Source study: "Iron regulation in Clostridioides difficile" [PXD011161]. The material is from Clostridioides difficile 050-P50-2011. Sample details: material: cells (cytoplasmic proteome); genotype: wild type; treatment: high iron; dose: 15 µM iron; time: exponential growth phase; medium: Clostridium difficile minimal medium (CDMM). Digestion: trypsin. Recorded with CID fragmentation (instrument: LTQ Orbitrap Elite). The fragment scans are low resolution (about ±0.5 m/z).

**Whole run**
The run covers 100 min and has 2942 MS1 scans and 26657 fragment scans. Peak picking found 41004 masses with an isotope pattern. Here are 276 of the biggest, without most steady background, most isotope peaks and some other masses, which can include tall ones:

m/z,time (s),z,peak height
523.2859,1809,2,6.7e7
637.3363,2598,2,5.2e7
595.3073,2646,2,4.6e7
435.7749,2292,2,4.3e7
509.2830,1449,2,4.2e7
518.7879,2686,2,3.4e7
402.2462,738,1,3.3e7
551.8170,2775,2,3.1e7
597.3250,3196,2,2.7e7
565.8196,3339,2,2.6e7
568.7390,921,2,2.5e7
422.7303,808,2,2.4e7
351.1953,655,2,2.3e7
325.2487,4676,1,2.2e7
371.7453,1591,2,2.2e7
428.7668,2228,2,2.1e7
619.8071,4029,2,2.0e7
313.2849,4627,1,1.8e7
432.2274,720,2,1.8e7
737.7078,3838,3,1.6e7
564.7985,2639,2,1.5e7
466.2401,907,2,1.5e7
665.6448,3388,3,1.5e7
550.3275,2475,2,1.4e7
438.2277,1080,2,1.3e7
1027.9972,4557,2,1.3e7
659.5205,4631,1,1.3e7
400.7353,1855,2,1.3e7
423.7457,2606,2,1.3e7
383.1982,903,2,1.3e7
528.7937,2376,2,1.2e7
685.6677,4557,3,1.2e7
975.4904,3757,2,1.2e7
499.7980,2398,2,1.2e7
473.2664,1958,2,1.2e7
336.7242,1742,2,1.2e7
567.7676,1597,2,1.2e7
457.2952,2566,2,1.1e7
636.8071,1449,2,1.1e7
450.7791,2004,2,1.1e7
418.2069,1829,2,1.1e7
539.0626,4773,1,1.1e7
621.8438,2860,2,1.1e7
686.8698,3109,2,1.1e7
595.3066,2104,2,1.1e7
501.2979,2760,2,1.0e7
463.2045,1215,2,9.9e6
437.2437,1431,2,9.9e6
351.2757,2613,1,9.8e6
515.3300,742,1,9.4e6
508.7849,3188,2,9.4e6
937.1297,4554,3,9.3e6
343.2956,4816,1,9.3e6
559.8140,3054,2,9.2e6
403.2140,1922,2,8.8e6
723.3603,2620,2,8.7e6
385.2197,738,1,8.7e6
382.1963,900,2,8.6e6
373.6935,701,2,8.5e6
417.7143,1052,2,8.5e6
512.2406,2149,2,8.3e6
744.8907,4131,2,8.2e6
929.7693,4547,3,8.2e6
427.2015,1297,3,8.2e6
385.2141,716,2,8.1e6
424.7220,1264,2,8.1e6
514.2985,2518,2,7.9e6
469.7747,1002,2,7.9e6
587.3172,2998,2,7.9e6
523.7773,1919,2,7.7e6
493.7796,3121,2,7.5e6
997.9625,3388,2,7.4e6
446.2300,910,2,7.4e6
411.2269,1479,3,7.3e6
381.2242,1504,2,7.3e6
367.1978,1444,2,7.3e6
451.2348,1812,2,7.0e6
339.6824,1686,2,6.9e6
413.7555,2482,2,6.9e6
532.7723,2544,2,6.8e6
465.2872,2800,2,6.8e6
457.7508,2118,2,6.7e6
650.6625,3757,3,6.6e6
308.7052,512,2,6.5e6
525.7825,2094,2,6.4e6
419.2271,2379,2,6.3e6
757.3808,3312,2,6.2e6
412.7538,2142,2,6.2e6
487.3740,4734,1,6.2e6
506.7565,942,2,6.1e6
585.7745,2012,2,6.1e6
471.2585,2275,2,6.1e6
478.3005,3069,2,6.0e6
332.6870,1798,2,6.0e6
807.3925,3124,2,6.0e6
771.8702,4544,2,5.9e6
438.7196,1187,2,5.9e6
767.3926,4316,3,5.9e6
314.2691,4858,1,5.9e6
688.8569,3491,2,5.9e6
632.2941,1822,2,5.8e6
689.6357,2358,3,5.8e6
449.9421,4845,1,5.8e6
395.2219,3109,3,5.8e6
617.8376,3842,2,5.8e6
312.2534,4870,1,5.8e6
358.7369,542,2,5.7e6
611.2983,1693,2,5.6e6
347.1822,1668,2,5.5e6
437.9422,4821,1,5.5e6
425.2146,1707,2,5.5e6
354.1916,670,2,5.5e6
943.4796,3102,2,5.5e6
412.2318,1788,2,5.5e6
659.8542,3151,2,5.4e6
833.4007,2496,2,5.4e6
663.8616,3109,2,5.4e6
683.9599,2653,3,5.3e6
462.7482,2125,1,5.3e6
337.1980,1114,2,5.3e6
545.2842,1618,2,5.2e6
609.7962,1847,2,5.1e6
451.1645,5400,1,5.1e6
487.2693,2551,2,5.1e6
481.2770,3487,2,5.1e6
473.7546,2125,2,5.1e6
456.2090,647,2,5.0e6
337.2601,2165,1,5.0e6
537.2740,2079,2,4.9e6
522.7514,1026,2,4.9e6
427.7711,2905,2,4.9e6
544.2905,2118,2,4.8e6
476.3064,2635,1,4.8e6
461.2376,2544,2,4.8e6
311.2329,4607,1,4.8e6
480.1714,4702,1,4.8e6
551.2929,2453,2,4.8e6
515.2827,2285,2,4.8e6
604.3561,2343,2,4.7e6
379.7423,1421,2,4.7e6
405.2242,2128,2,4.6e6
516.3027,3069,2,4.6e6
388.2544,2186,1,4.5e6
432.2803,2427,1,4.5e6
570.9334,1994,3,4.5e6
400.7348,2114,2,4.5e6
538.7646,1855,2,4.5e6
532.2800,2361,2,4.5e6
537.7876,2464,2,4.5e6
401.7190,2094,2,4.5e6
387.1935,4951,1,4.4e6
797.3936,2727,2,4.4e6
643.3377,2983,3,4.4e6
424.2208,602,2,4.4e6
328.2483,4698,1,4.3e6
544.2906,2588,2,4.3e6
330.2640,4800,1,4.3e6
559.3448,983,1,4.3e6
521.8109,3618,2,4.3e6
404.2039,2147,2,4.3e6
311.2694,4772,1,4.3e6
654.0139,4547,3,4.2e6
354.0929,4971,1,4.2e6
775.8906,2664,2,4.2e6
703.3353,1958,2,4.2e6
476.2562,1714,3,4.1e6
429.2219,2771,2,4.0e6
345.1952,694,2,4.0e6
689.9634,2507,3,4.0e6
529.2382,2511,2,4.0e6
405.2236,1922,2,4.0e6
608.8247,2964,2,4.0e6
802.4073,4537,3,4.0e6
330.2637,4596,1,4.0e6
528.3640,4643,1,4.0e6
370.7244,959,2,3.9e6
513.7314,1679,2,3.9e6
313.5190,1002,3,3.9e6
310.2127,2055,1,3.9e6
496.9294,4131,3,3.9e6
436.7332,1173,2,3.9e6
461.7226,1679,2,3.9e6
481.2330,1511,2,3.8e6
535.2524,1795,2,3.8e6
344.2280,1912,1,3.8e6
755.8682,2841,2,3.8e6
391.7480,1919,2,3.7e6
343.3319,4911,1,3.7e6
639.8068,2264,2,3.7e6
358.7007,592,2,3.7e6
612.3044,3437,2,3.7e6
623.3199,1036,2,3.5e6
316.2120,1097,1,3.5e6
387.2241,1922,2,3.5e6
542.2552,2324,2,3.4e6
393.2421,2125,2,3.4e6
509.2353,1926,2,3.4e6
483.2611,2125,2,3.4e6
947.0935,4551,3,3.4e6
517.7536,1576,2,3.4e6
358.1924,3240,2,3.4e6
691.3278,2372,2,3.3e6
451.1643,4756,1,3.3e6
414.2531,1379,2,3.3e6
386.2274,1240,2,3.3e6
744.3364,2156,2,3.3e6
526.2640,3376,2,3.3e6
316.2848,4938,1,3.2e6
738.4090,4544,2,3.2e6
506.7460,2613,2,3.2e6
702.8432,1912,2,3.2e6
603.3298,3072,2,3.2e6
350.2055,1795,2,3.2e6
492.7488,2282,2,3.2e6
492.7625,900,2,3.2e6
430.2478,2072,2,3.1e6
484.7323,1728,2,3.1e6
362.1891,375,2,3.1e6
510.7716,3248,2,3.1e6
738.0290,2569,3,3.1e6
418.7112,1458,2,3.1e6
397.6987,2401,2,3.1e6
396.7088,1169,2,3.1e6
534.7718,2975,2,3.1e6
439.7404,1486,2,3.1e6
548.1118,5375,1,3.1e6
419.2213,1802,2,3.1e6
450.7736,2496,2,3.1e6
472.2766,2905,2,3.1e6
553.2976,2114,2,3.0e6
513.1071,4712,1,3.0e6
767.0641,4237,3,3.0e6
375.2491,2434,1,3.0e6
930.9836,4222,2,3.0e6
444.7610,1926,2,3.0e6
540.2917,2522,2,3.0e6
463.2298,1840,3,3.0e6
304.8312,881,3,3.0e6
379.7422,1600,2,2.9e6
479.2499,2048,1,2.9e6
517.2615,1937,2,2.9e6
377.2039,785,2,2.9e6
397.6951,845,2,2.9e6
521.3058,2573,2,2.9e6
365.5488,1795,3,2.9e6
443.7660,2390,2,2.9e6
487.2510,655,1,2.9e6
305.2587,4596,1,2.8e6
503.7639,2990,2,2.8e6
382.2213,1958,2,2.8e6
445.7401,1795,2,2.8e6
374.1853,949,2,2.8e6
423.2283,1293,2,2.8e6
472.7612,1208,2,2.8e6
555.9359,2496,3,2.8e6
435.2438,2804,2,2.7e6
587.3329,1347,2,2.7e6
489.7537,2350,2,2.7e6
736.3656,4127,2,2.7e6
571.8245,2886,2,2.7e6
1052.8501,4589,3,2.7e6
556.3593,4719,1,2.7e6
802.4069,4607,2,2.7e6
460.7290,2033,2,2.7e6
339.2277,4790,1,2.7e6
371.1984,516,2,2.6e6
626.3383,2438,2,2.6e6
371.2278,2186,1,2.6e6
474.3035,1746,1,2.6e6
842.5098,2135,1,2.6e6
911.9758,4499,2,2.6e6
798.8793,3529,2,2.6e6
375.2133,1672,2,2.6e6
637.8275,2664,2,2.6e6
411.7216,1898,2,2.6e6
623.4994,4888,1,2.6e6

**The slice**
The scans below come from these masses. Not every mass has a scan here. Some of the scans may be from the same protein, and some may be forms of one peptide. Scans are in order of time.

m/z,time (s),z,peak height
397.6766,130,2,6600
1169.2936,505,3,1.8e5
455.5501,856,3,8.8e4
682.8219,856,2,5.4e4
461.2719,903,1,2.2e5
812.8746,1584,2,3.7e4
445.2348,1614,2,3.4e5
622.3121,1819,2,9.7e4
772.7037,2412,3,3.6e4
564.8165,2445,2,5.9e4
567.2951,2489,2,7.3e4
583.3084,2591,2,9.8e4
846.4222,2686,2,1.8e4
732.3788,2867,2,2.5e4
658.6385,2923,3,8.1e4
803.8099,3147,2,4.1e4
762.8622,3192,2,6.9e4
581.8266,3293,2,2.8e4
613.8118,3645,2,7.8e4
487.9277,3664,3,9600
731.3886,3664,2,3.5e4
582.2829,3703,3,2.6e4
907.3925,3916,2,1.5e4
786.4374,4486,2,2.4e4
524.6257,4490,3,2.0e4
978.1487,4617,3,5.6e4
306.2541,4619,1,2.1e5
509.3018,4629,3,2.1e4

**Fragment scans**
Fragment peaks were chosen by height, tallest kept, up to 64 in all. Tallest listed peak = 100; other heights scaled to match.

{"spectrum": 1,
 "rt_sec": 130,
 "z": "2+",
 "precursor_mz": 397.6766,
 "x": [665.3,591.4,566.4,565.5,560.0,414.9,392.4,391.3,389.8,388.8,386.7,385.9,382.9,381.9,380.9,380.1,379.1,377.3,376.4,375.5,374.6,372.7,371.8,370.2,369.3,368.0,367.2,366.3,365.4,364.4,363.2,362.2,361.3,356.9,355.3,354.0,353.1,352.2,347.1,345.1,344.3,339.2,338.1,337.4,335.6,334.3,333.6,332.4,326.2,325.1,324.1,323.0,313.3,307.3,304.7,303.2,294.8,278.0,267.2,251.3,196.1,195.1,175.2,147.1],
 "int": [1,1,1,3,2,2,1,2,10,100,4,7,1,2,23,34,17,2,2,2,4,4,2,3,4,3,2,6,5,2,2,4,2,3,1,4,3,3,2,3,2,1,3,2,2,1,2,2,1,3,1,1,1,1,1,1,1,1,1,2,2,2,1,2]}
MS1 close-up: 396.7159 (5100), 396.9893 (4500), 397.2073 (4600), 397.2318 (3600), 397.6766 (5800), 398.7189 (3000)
Rank 1: unknown

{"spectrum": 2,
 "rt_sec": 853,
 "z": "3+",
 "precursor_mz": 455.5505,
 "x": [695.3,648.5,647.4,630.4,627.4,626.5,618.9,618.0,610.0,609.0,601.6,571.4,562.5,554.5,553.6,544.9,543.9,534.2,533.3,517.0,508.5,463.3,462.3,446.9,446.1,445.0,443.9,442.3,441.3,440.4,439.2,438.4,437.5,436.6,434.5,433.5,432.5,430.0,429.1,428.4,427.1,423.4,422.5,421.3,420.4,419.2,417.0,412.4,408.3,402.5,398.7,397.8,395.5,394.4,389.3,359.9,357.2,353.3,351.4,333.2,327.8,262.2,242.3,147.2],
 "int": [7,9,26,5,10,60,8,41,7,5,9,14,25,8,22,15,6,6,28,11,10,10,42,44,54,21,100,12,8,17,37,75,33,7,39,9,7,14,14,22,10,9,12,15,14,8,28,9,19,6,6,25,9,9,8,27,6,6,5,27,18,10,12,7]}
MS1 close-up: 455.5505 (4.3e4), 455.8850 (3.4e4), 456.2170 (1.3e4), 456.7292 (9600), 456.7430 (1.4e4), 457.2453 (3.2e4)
Rank 1: IKEAEM[+15.9949]NAEADK
Certainty: firm
Close rivals: none in contention
Protein: Chaperone protein DnaK (dnaK, Q182E8)
Matched peaks:
626.5: y(11)++
462.3: y(4)+
533.3: y(5)+
417.0: b(7)++
333.2: y(3)+
359.9: b(6)++
647.4: y(6)+
562.5: y(10)++
397.8: y(7)++
571.4: b(5)+
442.3: b(4)+
242.3: b(2)+
517.0: b(9)++
463.3: y(4)+ 13C
262.2: y(2)+
648.5: y(6)+ 13C
610.0: b(11)++
147.2: y(1)+
353.3: b(3)-H2O+
534.2: y(5)+ 13C
630.4: y(6)-NH3+

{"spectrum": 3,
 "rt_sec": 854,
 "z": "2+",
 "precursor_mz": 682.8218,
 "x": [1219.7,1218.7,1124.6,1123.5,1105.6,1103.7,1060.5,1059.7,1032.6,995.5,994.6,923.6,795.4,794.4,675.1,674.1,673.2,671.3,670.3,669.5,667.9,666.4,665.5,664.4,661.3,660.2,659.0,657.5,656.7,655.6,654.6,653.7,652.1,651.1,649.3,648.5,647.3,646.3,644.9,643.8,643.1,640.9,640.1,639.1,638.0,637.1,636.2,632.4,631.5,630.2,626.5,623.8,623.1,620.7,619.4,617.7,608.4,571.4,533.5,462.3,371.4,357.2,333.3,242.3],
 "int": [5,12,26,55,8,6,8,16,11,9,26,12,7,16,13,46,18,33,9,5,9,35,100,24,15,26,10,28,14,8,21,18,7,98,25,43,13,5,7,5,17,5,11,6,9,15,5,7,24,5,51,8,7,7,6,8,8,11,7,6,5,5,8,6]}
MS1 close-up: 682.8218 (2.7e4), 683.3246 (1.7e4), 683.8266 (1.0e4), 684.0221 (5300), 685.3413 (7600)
The same neutral mass as scan 2, in a different charge state and at about the same time. Recurring here: scan 2's b(2)+, b(5)+, y(3)+, y(4)+, y(5)+, y(6)+ and y(11)++.
Rank 1: IKEAEM[+15.9949]NAEADK
Certainty: firm
Close rivals: none in contention
Protein: Chaperone protein DnaK (dnaK, Q182E8)
Matched peaks:
1123.5: y(10)+
626.5: y(11)++
674.1: precursor-H2O++
1124.6: y(10)+ 13C
994.6: y(9)+
794.4: y(7)+
647.3: y(6)+
1218.7: b(11)+
923.6: y(8)+
1032.6: b(9)+
571.4: b(5)+
995.5: y(9)+ 13C
333.3: y(3)+
1105.6: y(10)-H2O+
533.5: y(5)+
795.4: y(7)+ 13C
1103.7: b(10)+
462.3: y(4)+
242.3: b(2)+
371.4: b(3)+
630.2: y(6)-NH3+
1219.7: b(11)+ 13C

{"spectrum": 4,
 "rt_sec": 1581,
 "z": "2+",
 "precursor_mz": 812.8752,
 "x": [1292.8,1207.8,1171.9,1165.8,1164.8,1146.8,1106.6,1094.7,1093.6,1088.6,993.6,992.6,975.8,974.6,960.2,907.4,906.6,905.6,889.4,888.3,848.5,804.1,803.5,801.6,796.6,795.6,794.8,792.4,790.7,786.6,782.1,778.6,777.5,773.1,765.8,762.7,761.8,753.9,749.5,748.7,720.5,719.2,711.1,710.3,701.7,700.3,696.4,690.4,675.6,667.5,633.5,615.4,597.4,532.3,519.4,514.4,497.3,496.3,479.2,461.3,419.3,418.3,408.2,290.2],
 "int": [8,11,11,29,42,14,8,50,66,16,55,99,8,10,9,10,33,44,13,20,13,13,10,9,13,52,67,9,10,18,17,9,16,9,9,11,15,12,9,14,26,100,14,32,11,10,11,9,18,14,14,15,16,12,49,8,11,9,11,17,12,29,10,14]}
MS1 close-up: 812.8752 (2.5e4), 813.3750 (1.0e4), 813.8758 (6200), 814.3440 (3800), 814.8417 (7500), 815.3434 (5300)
Rank 1: TSSGQATSGESLTGADR
Certainty: firm
Close rivals: none in contention
Protein: Cell surface protein cwp84 (cwp84, Q183M1)
Matched peaks:
719.2: y(15)++
992.6: y(10)+
1093.6: y(11)+
1094.7: y(11)+ 13C
519.4: y(5)+
905.6: y(9)+
1164.8: y(12)+
418.3: y(4)+
1165.8: y(12)+ 13C
720.5: b(8)+
675.6: y(14)++
461.3: b(5)+
1088.6: b(12)-H2O+
777.5: b(9)+
615.4: b(7)-H2O+ or y(6)-NH3+
290.2: y(2)+
633.5: b(7)+
848.5: y(8)+
804.1: precursor-H2O++
532.3: b(6)+
1207.8: b(13)+
974.6: y(10)-H2O+
778.6: b(9)+ 13C
514.4: b(6)-H2O+
1292.8: y(13)+
1106.6: b(12)+

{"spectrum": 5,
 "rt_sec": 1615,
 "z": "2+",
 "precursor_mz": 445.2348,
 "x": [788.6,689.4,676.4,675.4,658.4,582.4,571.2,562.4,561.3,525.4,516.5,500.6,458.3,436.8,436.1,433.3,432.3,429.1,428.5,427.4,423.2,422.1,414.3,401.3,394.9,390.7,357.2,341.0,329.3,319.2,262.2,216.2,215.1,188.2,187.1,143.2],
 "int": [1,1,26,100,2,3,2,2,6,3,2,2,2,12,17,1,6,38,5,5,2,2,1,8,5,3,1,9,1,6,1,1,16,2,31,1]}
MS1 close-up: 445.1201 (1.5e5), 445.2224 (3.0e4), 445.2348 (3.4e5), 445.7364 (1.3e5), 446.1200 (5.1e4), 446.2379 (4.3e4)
Rank 1: TLNELGDK
Certainty: firm
Close rivals: none in contention
Protein: Chaperone protein DnaK (dnaK, Q182E8)
Matched peaks:
675.4: y(6)+
187.1: a(2)+
676.4: y(6)+ 13C
436.1: precursor-H2O++
215.1: b(2)+
561.3: y(5)+
432.3: y(4)+
319.2: y(3)+
394.9: y(7)++
562.4: y(5)+ 13C
262.2: y(2)+
433.3: y(4)+ 13C

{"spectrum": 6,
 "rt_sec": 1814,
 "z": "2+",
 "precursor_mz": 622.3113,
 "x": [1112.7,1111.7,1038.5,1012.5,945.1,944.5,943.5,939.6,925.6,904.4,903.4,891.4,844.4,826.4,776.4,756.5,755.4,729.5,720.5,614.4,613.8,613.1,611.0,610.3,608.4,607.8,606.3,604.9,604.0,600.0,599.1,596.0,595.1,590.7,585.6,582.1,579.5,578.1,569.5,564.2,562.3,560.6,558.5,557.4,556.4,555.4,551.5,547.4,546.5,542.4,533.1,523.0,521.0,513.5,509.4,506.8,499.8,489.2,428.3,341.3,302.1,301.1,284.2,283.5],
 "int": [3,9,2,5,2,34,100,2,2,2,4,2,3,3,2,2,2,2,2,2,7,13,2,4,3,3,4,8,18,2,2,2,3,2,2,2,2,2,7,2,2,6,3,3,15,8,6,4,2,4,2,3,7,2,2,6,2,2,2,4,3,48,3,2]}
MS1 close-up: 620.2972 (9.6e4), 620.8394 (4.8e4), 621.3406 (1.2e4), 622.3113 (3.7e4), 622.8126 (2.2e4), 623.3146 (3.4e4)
Rank 1: KLVSEGDDVPAN
Certainty: firm
Close rivals: none in contention
Protein: NUDIX family hydrolase (SAMEA1710456_02051, A0AAX3H078)
Matched peaks:
943.5: b(9)+
301.1: y(3)+
944.5: b(9)+ 13C
556.4: b(11)++
613.1: precursor-H2O++
1111.7: b(11)+
1012.5: a(10)+
903.4: y(9)+
341.3: b(3)+
1112.7: b(11)+ 13C
844.4: b(8)+
284.2: y(3)-NH3+
826.4: b(8)-H2O+
904.4: y(9)+ 13C
729.5: b(7)+
614.4: b(6)+
428.3: b(4)+

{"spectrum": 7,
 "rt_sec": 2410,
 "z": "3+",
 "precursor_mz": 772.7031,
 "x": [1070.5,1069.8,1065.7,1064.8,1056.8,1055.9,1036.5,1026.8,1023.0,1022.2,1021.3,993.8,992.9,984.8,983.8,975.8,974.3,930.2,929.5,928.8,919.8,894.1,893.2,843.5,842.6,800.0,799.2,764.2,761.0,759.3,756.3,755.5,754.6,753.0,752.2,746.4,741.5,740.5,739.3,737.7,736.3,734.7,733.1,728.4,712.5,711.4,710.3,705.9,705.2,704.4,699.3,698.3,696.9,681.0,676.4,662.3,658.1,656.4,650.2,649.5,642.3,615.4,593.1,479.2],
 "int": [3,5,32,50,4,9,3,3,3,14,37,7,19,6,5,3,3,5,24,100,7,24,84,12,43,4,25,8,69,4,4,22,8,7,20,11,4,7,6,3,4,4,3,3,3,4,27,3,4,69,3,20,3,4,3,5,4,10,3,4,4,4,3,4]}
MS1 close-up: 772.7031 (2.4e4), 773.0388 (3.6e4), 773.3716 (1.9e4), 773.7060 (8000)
Rank 1: TSSGQATSGESLTGADRYETAVK
Certainty: good
Close rivals: none in contention
Protein: Cell surface protein cwp84 (cwp84, Q183M1)
Matched peaks:
928.8: y(18)++
893.2: y(17)++
1064.8: y(21)++
842.6: y(16)++
1021.3: y(20)++
710.3: y(6)+
799.2: y(15)++
992.9: y(19)++
711.4: y(6)+ 13C
705.9: y(13)++

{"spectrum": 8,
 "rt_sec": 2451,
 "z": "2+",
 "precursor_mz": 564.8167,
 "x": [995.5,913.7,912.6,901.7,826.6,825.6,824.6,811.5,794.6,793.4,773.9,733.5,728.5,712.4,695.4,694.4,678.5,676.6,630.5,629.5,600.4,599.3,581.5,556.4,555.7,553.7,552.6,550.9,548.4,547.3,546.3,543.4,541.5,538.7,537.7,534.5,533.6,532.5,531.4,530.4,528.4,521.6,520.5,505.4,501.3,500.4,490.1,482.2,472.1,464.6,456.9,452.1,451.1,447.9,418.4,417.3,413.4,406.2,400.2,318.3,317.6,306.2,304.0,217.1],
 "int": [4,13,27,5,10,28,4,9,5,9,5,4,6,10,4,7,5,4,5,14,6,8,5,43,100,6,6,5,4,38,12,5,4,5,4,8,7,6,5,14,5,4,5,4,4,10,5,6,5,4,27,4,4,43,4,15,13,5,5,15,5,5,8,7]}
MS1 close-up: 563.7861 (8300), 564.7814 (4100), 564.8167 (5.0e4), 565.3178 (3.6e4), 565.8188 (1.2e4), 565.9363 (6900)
Rank 1: TDSPVVLVGNK
Certainty: tentative
Close rivals: TDSPVVIVGNK (tentative)
Protein: Cell surface protein cwp84 (cwp84, Q183M1)
Matched peaks under the best match:
555.7: precursor-H2O++
447.9: y(9)-H2O++
825.6: y(8)+
456.9: y(9)++
912.6: y(9)+
417.3: y(4)+
318.3: y(3)+
530.4: y(5)+
629.5: y(6)+
413.4: y(8)++
913.7: y(9)+ 13C
826.6: y(8)+ 13C
500.4: b(5)+
712.4: b(7)+
793.4: b(8)-H2O+
811.5: b(8)+
599.3: b(6)+
694.4: b(7)-H2O+
217.1: b(2)+
728.5: y(7)+
630.5: y(6)+ 13C
794.6: b(8)-H2O+ 13C
531.4: y(5)+ 13C
501.3: b(5)+ 13C
695.4: b(7)-H2O+ 13C
418.4: y(4)+ 13C

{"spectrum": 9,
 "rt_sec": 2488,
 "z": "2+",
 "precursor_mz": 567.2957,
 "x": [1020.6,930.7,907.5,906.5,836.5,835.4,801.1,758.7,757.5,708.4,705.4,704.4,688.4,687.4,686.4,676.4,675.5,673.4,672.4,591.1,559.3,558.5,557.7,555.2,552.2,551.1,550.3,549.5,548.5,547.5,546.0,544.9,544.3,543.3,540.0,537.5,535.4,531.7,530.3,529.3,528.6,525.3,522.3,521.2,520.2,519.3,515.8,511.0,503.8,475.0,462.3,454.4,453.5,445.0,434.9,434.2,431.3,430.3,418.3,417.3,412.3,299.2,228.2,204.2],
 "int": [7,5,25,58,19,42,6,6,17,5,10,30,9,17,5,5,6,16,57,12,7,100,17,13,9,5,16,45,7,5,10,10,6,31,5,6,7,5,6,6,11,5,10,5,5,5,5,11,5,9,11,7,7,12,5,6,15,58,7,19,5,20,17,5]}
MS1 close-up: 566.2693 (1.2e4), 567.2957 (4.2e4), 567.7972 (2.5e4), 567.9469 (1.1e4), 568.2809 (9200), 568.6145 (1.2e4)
Rank 1: LNAYEIPEGK
Certainty: firm
Close rivals: none in contention
Protein: DNA gyrase subunit A (gyrA, A0AAX3GZU3)
Matched peaks:
558.5: precursor-H2O++
430.3: y(4)+
906.5: y(8)+
672.4: y(6)+
835.4: y(7)+
543.3: y(5)+
704.4: b(6)+
907.5: y(8)+ 13C
299.2: b(3)+
836.5: y(7)+ 13C
228.2: b(2)+
687.4: b(6)-NH3+
673.4: y(6)+ 13C
431.3: y(4)+ 13C
445.0: y(8)-H2O++
462.3: b(4)+
511.0: y(9)++
705.4: b(6)+ 13C
688.4: b(6)-NH3+ 13C
1020.6: y(9)+
434.2: a(4)+
544.3: y(5)+ 13C
204.2: y(2)+
525.3: y(5)-H2O+
412.3: y(4)-H2O+
686.4: b(6)-H2O+

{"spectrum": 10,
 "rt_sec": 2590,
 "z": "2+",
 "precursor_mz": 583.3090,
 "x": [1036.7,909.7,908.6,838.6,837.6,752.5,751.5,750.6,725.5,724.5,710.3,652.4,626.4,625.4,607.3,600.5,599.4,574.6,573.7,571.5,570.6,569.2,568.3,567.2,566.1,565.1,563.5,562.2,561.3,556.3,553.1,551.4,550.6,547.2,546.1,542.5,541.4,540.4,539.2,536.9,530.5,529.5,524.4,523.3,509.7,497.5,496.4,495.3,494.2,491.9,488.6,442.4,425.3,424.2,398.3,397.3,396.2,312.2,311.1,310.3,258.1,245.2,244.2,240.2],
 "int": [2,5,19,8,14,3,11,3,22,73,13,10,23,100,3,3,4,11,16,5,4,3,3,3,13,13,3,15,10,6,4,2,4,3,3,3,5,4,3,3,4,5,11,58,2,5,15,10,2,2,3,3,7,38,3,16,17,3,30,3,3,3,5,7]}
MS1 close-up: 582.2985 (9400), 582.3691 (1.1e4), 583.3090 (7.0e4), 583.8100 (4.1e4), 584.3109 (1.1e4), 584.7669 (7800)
Rank 1: EQALVEVSYK
Certainty: firm
Close rivals: none in contention
Protein: NUDIX family hydrolase (SAMEA1710456_02051, A0AAX3H078)
Matched peaks:
625.4: y(5)+
724.5: y(6)+
523.3: b(5)-H2O+
424.2: b(4)-H2O+
311.1: b(3)-H2O+
626.4: y(5)+ 13C
725.5: y(6)+ 13C
908.6: y(8)+
397.3: y(3)+
496.4: y(4)+
837.6: y(7)+
751.5: b(7)-H2O+
652.4: b(6)-H2O+
240.2: b(2)-H2O+
909.7: y(8)+ 13C
497.5: y(4)+ 13C
541.4: b(5)+
442.4: b(4)+
310.3: y(2)+
258.1: b(2)+
398.3: y(3)+ 13C
1036.7: y(9)+

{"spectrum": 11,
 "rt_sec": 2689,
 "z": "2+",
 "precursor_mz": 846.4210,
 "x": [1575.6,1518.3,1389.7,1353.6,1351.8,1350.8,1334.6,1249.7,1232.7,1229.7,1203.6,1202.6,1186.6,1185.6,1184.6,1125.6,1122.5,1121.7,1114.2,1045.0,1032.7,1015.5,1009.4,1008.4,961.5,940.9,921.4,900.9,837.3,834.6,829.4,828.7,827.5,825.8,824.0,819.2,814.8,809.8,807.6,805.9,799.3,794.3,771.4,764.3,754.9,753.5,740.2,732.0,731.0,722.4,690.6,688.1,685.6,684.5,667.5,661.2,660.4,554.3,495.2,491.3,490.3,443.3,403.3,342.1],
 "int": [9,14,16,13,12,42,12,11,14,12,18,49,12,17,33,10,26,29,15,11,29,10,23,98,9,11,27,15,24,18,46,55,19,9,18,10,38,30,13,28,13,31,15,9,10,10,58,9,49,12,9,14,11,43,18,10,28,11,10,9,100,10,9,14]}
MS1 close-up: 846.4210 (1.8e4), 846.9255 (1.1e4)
Rank 1: NVQTQLSNM[+15.9949]GISVER
Certainty: firm
Close rivals: none in contention
Protein: Cell surface protein cwp84 (cwp84, Q183M1)
Matched peaks:
490.3: y(4)+
1008.4: y(9)+
740.2: y(13)++
1202.6: b(11)+
684.5: b(6)+
1350.8: y(12)+
1184.6: b(11)-H2O+
1121.7: y(10)+
1032.7: b(9)+
660.4: y(6)+
921.4: y(8)+
837.3: precursor-H2O++
1009.4: y(9)+ 13C
1203.6: b(11)+ 13C
667.5: b(6)-NH3+
771.4: b(7)+
342.1: b(3)+
1232.7: y(11)-NH3+
807.6: y(7)+
1351.8: y(12)+ 13C
1249.7: y(11)+
685.6: b(6)+ 13C
554.3: b(5)-NH3+
753.5: b(7)-H2O+
443.3: b(4)+
661.2: y(6)+ 13C
1015.5: b(9)-NH3+
403.3: y(3)+
491.3: y(4)+ 13C

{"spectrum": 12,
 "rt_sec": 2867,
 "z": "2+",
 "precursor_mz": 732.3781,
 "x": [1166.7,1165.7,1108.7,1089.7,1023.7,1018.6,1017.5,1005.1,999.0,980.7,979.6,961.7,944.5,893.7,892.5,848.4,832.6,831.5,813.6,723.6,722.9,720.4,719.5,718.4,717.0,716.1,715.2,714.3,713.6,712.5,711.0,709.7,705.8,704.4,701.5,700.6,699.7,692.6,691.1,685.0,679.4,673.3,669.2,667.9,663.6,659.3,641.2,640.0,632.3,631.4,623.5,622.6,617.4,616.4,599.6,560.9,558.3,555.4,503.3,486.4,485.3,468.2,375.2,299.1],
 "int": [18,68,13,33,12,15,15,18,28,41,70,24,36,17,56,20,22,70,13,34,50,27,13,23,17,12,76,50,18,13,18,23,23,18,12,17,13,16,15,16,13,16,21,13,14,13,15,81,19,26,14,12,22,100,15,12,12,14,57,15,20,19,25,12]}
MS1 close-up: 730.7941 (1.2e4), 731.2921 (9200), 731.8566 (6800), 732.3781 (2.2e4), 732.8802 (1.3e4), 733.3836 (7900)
Rank 1: ANLGESYILQNNK
Certainty: firm
Close rivals: none in contention
Protein: Cell surface protein cwp84 (cwp84, Q183M1)
Matched peaks:
616.4: y(5)+
640.0: y(11)++
831.5: b(8)-NH3+
979.6: y(8)+
1165.7: y(10)+
503.3: y(4)+
892.5: y(7)+
722.9: precursor-H2O++
980.7: y(8)+ 13C
1089.7: b(10)+
375.2: y(3)+
718.4: b(7)-NH3+
617.4: y(5)+ 13C
832.6: b(8)-NH3+ 13C
848.4: b(8)+
485.3: b(5)+
468.2: b(5)-NH3+
1166.7: y(10)+ 13C
893.7: y(7)+ 13C
712.5: y(6)-NH3+
1108.7: y(9)+
719.5: b(7)-NH3+ 13C
299.1: b(3)+

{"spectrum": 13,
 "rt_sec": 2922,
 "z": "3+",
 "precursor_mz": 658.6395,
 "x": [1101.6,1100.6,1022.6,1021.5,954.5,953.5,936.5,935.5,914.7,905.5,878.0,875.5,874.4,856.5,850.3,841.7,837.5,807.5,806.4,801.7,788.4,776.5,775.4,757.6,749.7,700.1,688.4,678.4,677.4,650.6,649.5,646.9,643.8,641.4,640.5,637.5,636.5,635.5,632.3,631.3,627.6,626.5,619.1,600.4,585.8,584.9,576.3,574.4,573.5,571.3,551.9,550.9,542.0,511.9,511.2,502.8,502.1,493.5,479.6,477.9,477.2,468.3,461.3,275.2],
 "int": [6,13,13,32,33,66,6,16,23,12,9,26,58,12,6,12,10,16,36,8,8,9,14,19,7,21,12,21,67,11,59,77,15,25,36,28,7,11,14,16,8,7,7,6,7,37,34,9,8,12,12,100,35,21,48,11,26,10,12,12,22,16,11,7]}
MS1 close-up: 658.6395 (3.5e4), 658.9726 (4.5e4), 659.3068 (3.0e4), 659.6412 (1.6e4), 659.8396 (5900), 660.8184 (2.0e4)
Rank 1: DSEKLDSVM[+15.9949]FETDSVGAK
Certainty: firm
Close rivals: none in contention
Protein: Cell surface protein cwp84 (cwp84, Q183M1)
Matched peaks:
550.9: y(10)++
677.4: y(7)+
953.5: y(9)+
649.5: b(11)++
874.4: b(8)+
511.2: b(9)++
584.9: b(10)++
806.4: y(8)+
640.5: b(11)-H2O++
576.3: y(6)+
954.5: y(9)+ 13C
1021.5: b(9)+
875.5: b(8)+ 13C
914.7: b(17)++
477.2: y(9)++
678.4: y(7)+ 13C
700.1: b(12)++
757.6: b(13)++
807.5: y(8)+ 13C
643.8: y(12)++
775.4: b(7)+
1022.6: b(9)+ 13C
1100.6: y(10)+
856.5: b(8)-H2O+
905.5: b(17)-H2O++
688.4: b(6)+
461.3: y(5)+
776.5: b(7)+ 13C
788.4: y(8)-H2O+
573.5: b(5)+
275.2: y(3)+
850.3: b(15)++
600.4: y(11)++
1101.6: y(10)+ 13C

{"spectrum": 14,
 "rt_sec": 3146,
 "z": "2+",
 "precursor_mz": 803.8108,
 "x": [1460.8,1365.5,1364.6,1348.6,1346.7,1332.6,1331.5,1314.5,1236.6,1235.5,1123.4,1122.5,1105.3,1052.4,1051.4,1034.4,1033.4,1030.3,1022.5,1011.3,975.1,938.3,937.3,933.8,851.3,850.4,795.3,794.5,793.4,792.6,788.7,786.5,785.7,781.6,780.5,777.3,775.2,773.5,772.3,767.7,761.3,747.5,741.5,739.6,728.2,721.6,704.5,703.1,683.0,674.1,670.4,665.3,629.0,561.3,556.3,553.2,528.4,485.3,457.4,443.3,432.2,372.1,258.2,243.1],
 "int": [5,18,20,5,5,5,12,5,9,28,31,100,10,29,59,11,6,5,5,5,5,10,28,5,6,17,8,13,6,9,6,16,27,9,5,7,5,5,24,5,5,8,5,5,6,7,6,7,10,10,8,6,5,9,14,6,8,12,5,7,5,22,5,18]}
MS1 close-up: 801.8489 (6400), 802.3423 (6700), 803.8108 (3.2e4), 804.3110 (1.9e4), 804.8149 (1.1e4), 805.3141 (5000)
Rank 1: no reliable match

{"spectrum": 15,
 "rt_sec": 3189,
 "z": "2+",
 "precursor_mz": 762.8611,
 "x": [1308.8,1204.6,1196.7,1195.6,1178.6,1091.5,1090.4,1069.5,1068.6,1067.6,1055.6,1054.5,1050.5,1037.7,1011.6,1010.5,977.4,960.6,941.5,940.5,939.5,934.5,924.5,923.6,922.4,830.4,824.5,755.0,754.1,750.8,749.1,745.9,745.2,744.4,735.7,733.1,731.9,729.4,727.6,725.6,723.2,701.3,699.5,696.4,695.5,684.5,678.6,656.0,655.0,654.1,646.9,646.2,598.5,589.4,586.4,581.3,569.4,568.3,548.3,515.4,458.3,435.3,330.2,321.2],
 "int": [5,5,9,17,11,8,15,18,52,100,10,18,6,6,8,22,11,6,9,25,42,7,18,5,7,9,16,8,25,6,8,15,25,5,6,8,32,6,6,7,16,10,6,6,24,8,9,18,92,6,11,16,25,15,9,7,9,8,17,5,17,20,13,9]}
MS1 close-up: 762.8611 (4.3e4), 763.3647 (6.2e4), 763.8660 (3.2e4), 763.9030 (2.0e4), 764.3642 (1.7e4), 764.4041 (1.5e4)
Rank 1: SELQGADEFLNSSK
Certainty: firm
Close rivals: none in contention
Protein: Cell surface protein cwp84 (cwp84, Q183M1)
Matched peaks:
1067.6: y(10)+
655.0: y(12)++
1068.6: y(10)+ 13C
939.5: y(8)+
754.1: precursor-H2O++
598.5: y(11)++
940.5: y(8)+ 13C
695.5: y(6)+
1010.5: y(9)+
435.3: y(4)+
548.3: y(5)+
458.3: b(4)+
1195.6: y(11)+
824.5: y(7)+
1090.4: b(10)+
330.2: b(3)+
1178.6: y(11)-NH3+
977.4: b(9)+
701.3: b(7)+
830.4: b(8)+
1196.7: y(11)+ 13C
321.2: y(3)+
586.4: b(6)+
569.4: b(6)-NH3+
1011.6: y(9)+ 13C
1091.5: b(10)+ 13C
568.3: b(6)-H2O+
922.4: y(8)-NH3+
1050.5: y(10)-NH3+
696.4: y(6)+ 13C
960.6: b(9)-NH3+
1204.6: b(11)+
1308.8: y(12)+
515.4: b(5)+

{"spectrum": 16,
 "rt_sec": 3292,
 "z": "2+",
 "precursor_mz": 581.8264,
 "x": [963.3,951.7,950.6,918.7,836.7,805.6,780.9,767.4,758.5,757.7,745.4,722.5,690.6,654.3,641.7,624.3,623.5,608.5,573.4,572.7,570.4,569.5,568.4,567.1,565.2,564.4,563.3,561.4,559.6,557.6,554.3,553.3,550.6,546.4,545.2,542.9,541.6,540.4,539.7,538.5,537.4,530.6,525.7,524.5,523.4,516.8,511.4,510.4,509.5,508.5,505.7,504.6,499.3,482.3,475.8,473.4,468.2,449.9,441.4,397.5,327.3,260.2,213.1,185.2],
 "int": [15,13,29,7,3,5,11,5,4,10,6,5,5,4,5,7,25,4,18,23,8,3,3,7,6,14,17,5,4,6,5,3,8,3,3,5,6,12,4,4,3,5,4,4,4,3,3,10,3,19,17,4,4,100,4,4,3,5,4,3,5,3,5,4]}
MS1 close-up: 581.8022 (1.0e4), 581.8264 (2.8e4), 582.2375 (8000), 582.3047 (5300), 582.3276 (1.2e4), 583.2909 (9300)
Rank 1: LVNNVIDFTK
Certainty: firm
Close rivals: none in contention
Protein: histidine kinase (phoR_4, A0AAX3GWL5)
Matched peaks:
950.6: y(8)+
623.5: y(5)+
572.7: precursor-H2O++
951.7: y(8)+ 13C
540.4: b(5)+
510.4: y(4)+
624.3: y(5)+ 13C
541.6: b(5)+ 13C
722.5: y(6)+
327.3: b(3)+
213.1: b(2)+
523.4: b(5)-NH3+
441.4: b(4)+
185.2: a(2)+
836.7: y(7)+
511.4: y(4)+ 13C

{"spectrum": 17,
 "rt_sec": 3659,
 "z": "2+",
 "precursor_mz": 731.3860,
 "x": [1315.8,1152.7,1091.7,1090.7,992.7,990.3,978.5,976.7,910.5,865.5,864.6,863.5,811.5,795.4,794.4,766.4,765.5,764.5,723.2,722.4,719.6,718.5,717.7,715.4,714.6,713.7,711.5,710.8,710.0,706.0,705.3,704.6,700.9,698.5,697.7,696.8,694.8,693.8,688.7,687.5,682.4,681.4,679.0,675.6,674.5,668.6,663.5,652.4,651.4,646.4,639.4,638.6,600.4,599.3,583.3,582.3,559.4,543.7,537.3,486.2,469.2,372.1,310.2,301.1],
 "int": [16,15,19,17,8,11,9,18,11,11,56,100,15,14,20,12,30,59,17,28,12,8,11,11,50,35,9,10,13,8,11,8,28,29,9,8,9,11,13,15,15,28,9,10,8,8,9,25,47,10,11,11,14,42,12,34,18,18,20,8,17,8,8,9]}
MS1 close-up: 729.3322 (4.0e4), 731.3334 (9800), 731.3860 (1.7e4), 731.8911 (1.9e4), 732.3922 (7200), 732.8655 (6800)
Rank 1: DANANIVLNNLYK
Certainty: firm
Close rivals: none in contention
Protein: DNA gyrase subunit A (gyrA, A0AAX3GZU3)
Matched peaks:
863.5: y(7)+
764.5: y(6)+
864.6: y(7)+ 13C
651.4: y(5)+
599.3: b(6)+
582.3: b(6)-NH3+
765.5: y(6)+ 13C
698.5: b(7)+
681.4: b(7)-NH3+
722.4: precursor-H2O++
652.4: y(5)+ 13C
794.4: b(8)-NH3+
537.3: y(4)+
976.7: y(8)+
1090.7: y(9)+
469.2: b(5)-NH3+
1315.8: b(12)+
811.5: b(8)+
682.4: b(7)-NH3+ 13C
1152.7: b(11)+
600.4: b(6)+ 13C
583.3: b(6)-NH3+ 13C
638.6: y(11)++
301.1: b(3)+
310.2: y(2)+
486.2: b(5)+
372.1: b(4)+

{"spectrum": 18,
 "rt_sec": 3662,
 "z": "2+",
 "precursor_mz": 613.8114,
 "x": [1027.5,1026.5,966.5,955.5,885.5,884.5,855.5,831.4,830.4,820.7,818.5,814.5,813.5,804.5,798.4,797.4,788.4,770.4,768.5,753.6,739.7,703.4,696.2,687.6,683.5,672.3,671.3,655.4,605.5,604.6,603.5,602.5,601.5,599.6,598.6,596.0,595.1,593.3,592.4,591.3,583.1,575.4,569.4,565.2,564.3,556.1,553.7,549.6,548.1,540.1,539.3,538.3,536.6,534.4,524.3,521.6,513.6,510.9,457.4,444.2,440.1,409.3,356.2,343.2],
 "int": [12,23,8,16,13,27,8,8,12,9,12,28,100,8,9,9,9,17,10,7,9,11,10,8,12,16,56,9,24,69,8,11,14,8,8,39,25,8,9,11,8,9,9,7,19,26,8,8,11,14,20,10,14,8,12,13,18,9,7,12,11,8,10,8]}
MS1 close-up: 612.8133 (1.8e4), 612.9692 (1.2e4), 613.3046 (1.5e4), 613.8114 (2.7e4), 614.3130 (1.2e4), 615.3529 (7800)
Rank 1: VTAANVFDFSR
Certainty: firm
Close rivals: none in contention
Protein: Cell surface protein cwp84 (cwp84, Q183M1)
Matched peaks:
604.6: precursor-H2O++
671.3: y(5)+
884.5: y(7)+
1026.5: y(9)+
539.3: b(6)-NH3+
564.3: y(10)++
770.4: y(6)+
955.5: y(8)+
672.3: y(5)+ 13C
885.5: y(7)+ 13C
524.3: y(4)+
818.5: b(8)+
1027.5: y(9)+ 13C
703.4: b(7)+
343.2: b(4)+
409.3: y(3)+
457.4: b(5)+

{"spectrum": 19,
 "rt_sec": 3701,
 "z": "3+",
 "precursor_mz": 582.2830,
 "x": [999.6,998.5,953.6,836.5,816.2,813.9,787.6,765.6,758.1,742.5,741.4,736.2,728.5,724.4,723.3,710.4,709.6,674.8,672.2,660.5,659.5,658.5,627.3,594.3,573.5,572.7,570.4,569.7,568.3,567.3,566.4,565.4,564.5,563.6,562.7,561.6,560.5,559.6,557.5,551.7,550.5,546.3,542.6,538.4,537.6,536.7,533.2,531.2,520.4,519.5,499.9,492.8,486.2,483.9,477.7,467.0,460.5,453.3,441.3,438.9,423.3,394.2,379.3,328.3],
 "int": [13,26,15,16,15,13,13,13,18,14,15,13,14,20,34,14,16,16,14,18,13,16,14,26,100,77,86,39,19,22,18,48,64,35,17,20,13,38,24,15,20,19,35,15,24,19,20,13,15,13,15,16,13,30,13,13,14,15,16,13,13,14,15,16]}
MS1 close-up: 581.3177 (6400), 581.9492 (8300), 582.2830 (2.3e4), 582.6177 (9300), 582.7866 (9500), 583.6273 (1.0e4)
Rank 1: unidentified

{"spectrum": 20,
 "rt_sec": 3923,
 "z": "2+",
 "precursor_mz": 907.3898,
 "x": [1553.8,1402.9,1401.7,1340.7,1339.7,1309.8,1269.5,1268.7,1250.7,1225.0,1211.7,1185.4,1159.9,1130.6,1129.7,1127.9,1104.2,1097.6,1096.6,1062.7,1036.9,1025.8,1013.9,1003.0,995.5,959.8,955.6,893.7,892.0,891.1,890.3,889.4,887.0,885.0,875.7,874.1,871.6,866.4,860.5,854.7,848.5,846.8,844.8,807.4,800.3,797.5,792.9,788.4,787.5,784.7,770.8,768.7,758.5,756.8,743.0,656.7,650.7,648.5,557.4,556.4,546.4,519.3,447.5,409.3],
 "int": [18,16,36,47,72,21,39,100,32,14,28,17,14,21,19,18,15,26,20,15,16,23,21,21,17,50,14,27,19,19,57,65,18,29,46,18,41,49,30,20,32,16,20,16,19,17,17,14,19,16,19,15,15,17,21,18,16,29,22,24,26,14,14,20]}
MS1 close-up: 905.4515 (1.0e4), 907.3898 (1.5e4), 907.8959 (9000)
Rank 1: M[+15.9949]IDVAGDTM[+15.9949]YEFFSR
Certainty: firm
Close rivals: none in contention
Protein: NUDIX family hydrolase (SAMEA1710456_02051, A0AAX3H078)
Matched peaks:
1268.7: y(10)+
1339.7: y(11)+
1340.7: y(11)+ 13C
1269.5: y(10)+ 13C
848.5: y(6)+
1211.7: y(9)+
546.4: b(5)+
556.4: y(4)+
409.3: y(3)+
1096.6: y(8)+
1553.8: y(13)+
995.5: y(7)+

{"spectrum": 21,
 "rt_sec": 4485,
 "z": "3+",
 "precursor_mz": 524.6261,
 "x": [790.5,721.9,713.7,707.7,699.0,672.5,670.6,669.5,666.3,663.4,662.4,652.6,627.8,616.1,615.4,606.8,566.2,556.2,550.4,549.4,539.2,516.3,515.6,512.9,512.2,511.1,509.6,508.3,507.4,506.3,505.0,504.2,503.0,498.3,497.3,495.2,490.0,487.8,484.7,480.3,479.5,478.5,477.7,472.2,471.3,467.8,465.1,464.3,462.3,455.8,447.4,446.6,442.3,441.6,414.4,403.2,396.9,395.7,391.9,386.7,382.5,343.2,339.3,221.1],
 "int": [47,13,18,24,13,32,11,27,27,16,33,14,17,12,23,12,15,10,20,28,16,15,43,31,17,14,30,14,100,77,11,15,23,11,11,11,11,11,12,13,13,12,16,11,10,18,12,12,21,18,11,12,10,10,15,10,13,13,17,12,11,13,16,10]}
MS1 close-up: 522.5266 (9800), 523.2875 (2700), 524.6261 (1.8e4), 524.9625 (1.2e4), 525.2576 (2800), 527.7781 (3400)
Rank 1: GTAIVNLLQLSADEK
Certainty: firm
Close rivals: none in contention
Protein: DNA gyrase subunit A (gyrA, A0AAX3GZU3)
Matched peaks:
790.5: y(7)+
662.4: y(6)+
549.4: y(5)+
669.5: b(7)+
707.7: y(13)++
615.4: y(11)++
462.3: y(4)+
455.8: b(9)++
713.7: b(14)++
391.9: b(8)++
663.4: y(6)+ 13C
343.2: b(4)+
395.7: y(7)++
670.6: b(7)+ 13C
442.3: b(5)+

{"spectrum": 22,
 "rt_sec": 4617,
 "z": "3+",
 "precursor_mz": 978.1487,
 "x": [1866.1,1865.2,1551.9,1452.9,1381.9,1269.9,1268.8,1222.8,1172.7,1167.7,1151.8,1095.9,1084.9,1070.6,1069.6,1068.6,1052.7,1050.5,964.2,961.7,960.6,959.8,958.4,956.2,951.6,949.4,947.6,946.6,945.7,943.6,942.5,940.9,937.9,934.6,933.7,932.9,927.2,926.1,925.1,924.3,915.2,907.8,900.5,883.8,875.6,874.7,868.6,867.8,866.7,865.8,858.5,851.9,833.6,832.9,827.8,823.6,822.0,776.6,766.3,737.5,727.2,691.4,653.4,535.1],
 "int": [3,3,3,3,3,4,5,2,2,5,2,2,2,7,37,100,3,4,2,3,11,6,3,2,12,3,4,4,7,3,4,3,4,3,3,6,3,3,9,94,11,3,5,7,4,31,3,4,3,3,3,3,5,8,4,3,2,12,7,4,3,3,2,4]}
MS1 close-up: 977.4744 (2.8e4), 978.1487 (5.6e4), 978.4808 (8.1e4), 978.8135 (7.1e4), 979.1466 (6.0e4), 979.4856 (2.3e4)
Rank 1: SDAESYLGQTVTEAVITVPAYFTDAQR
Certainty: firm
Close rivals: none in contention
Protein: Chaperone protein DnaK (dnaK, Q182E8)
Matched peaks:
1068.6: y(9)+
924.3: b(18)-H2O++
1069.6: y(9)+ 13C
874.7: b(17)-H2O++
776.6: b(15)++ or y(14)++
951.6: b(9)+
766.3: b(7)+
1167.7: y(10)+
1268.8: y(11)+
900.5: y(7)+
737.5: y(6)+
1269.9: y(11)+ 13C
1050.5: y(9)-H2O+
823.6: b(8)+
653.4: b(6)+

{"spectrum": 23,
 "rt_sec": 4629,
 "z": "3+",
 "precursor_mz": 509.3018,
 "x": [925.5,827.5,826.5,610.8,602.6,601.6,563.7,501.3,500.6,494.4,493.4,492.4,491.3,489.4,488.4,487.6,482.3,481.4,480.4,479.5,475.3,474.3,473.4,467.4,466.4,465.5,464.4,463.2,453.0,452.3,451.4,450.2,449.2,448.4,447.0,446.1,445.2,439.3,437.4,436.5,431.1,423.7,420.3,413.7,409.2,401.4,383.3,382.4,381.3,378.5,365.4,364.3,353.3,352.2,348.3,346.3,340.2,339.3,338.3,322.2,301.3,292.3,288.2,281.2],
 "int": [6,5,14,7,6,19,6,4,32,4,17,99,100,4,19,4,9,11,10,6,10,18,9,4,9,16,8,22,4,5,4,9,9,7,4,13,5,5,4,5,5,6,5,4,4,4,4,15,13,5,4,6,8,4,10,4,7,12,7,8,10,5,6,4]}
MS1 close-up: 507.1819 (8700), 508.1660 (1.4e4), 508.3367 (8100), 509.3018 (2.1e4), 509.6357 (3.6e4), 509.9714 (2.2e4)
Rank 1: IALDNIDAVISLIR
Certainty: firm
Close rivals: none in contention
Protein: DNA gyrase subunit A (gyrA, A0AAX3GZU3)
Matched peaks:
491.3: y(9)-H2O++
500.6: y(9)++
463.2: b(9)++
601.6: y(5)+
488.4: y(4)+
826.5: b(8)+
301.3: y(5)++
602.6: y(5)+ 13C
925.5: b(9)+
288.2: y(2)+
827.5: b(8)+ 13C
401.4: y(3)+
489.4: y(4)+ 13C

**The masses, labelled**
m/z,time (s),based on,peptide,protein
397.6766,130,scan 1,unknown,-
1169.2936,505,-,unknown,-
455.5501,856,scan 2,IKEAEM[+15.9949]NAEADK,dnaK
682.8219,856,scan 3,IKEAEM[+15.9949]NAEADK,dnaK
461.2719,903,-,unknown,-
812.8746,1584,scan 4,TSSGQATSGESLTGADR,cwp84
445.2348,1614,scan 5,TLNELGDK,dnaK
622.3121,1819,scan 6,KLVSEGDDVPAN,NUDIX family hydrolase (A0AAX3H078)
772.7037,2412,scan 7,TSSGQATSGESLTGADRYETAVK,cwp84
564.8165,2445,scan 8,TDSPVVLVGNK (I or L uncertain),cwp84
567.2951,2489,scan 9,LNAYEIPEGK,gyrA
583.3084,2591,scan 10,EQALVEVSYK,NUDIX family hydrolase (A0AAX3H078)
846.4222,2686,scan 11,NVQTQLSNM[+15.9949]GISVER,cwp84
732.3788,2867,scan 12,ANLGESYILQNNK,cwp84
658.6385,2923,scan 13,DSEKLDSVM[+15.9949]FETDSVGAK,cwp84
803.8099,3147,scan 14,unknown,-
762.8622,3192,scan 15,SELQGADEFLNSSK,cwp84
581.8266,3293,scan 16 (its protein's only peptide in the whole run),LVNNVIDFTK,histidine kinase (A0AAX3GWL5) (rests on one peptide)
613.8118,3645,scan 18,VTAANVFDFSR,cwp84
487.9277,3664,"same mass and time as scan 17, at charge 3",DANANIVLNNLYK,gyrA
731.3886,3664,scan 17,DANANIVLNNLYK,gyrA
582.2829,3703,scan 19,unknown,-
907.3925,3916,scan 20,M[+15.9949]IDVAGDTM[+15.9949]YEFFSR,NUDIX family hydrolase (A0AAX3H078)
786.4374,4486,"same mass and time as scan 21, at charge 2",GTAIVNLLQLSADEK,gyrA
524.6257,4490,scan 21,GTAIVNLLQLSADEK,gyrA
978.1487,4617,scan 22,SDAESYLGQTVTEAVITVPAYFTDAQR,dnaK
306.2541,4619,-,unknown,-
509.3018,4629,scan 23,IALDNIDAVISLIR,gyrA

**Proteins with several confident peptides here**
- Scans 2, 3, 5 and 22: 3 peptides of Chaperone protein DnaK (dnaK, Q182E8). These scans cover residues 101-127, 488-499 and 521-528 of its 615 residues.
- Scans 4, 7, 8, 11, 12, 13, 15 and 18: 8 peptides of Cell surface protein cwp84 (cwp84, Q183M1). These scans cover residues 352-380, 461-473, 496-518, 591-605, 664-677 and 755-765 of its 803 residues.
- Scans 6, 10 and 20: 3 peptides of NUDIX family hydrolase (SAMEA1710456_02051, A0AAX3H078). These scans cover residues 58-72, 120-129 and 136-147 of its 147 residues.
- Scans 9, 17, 21 and 23: 4 peptides of DNA gyrase subunit A (gyrA, A0AAX3GZU3). These scans cover residues 308-320, 383-396, 566-575 and 580-594 of its 808 residues.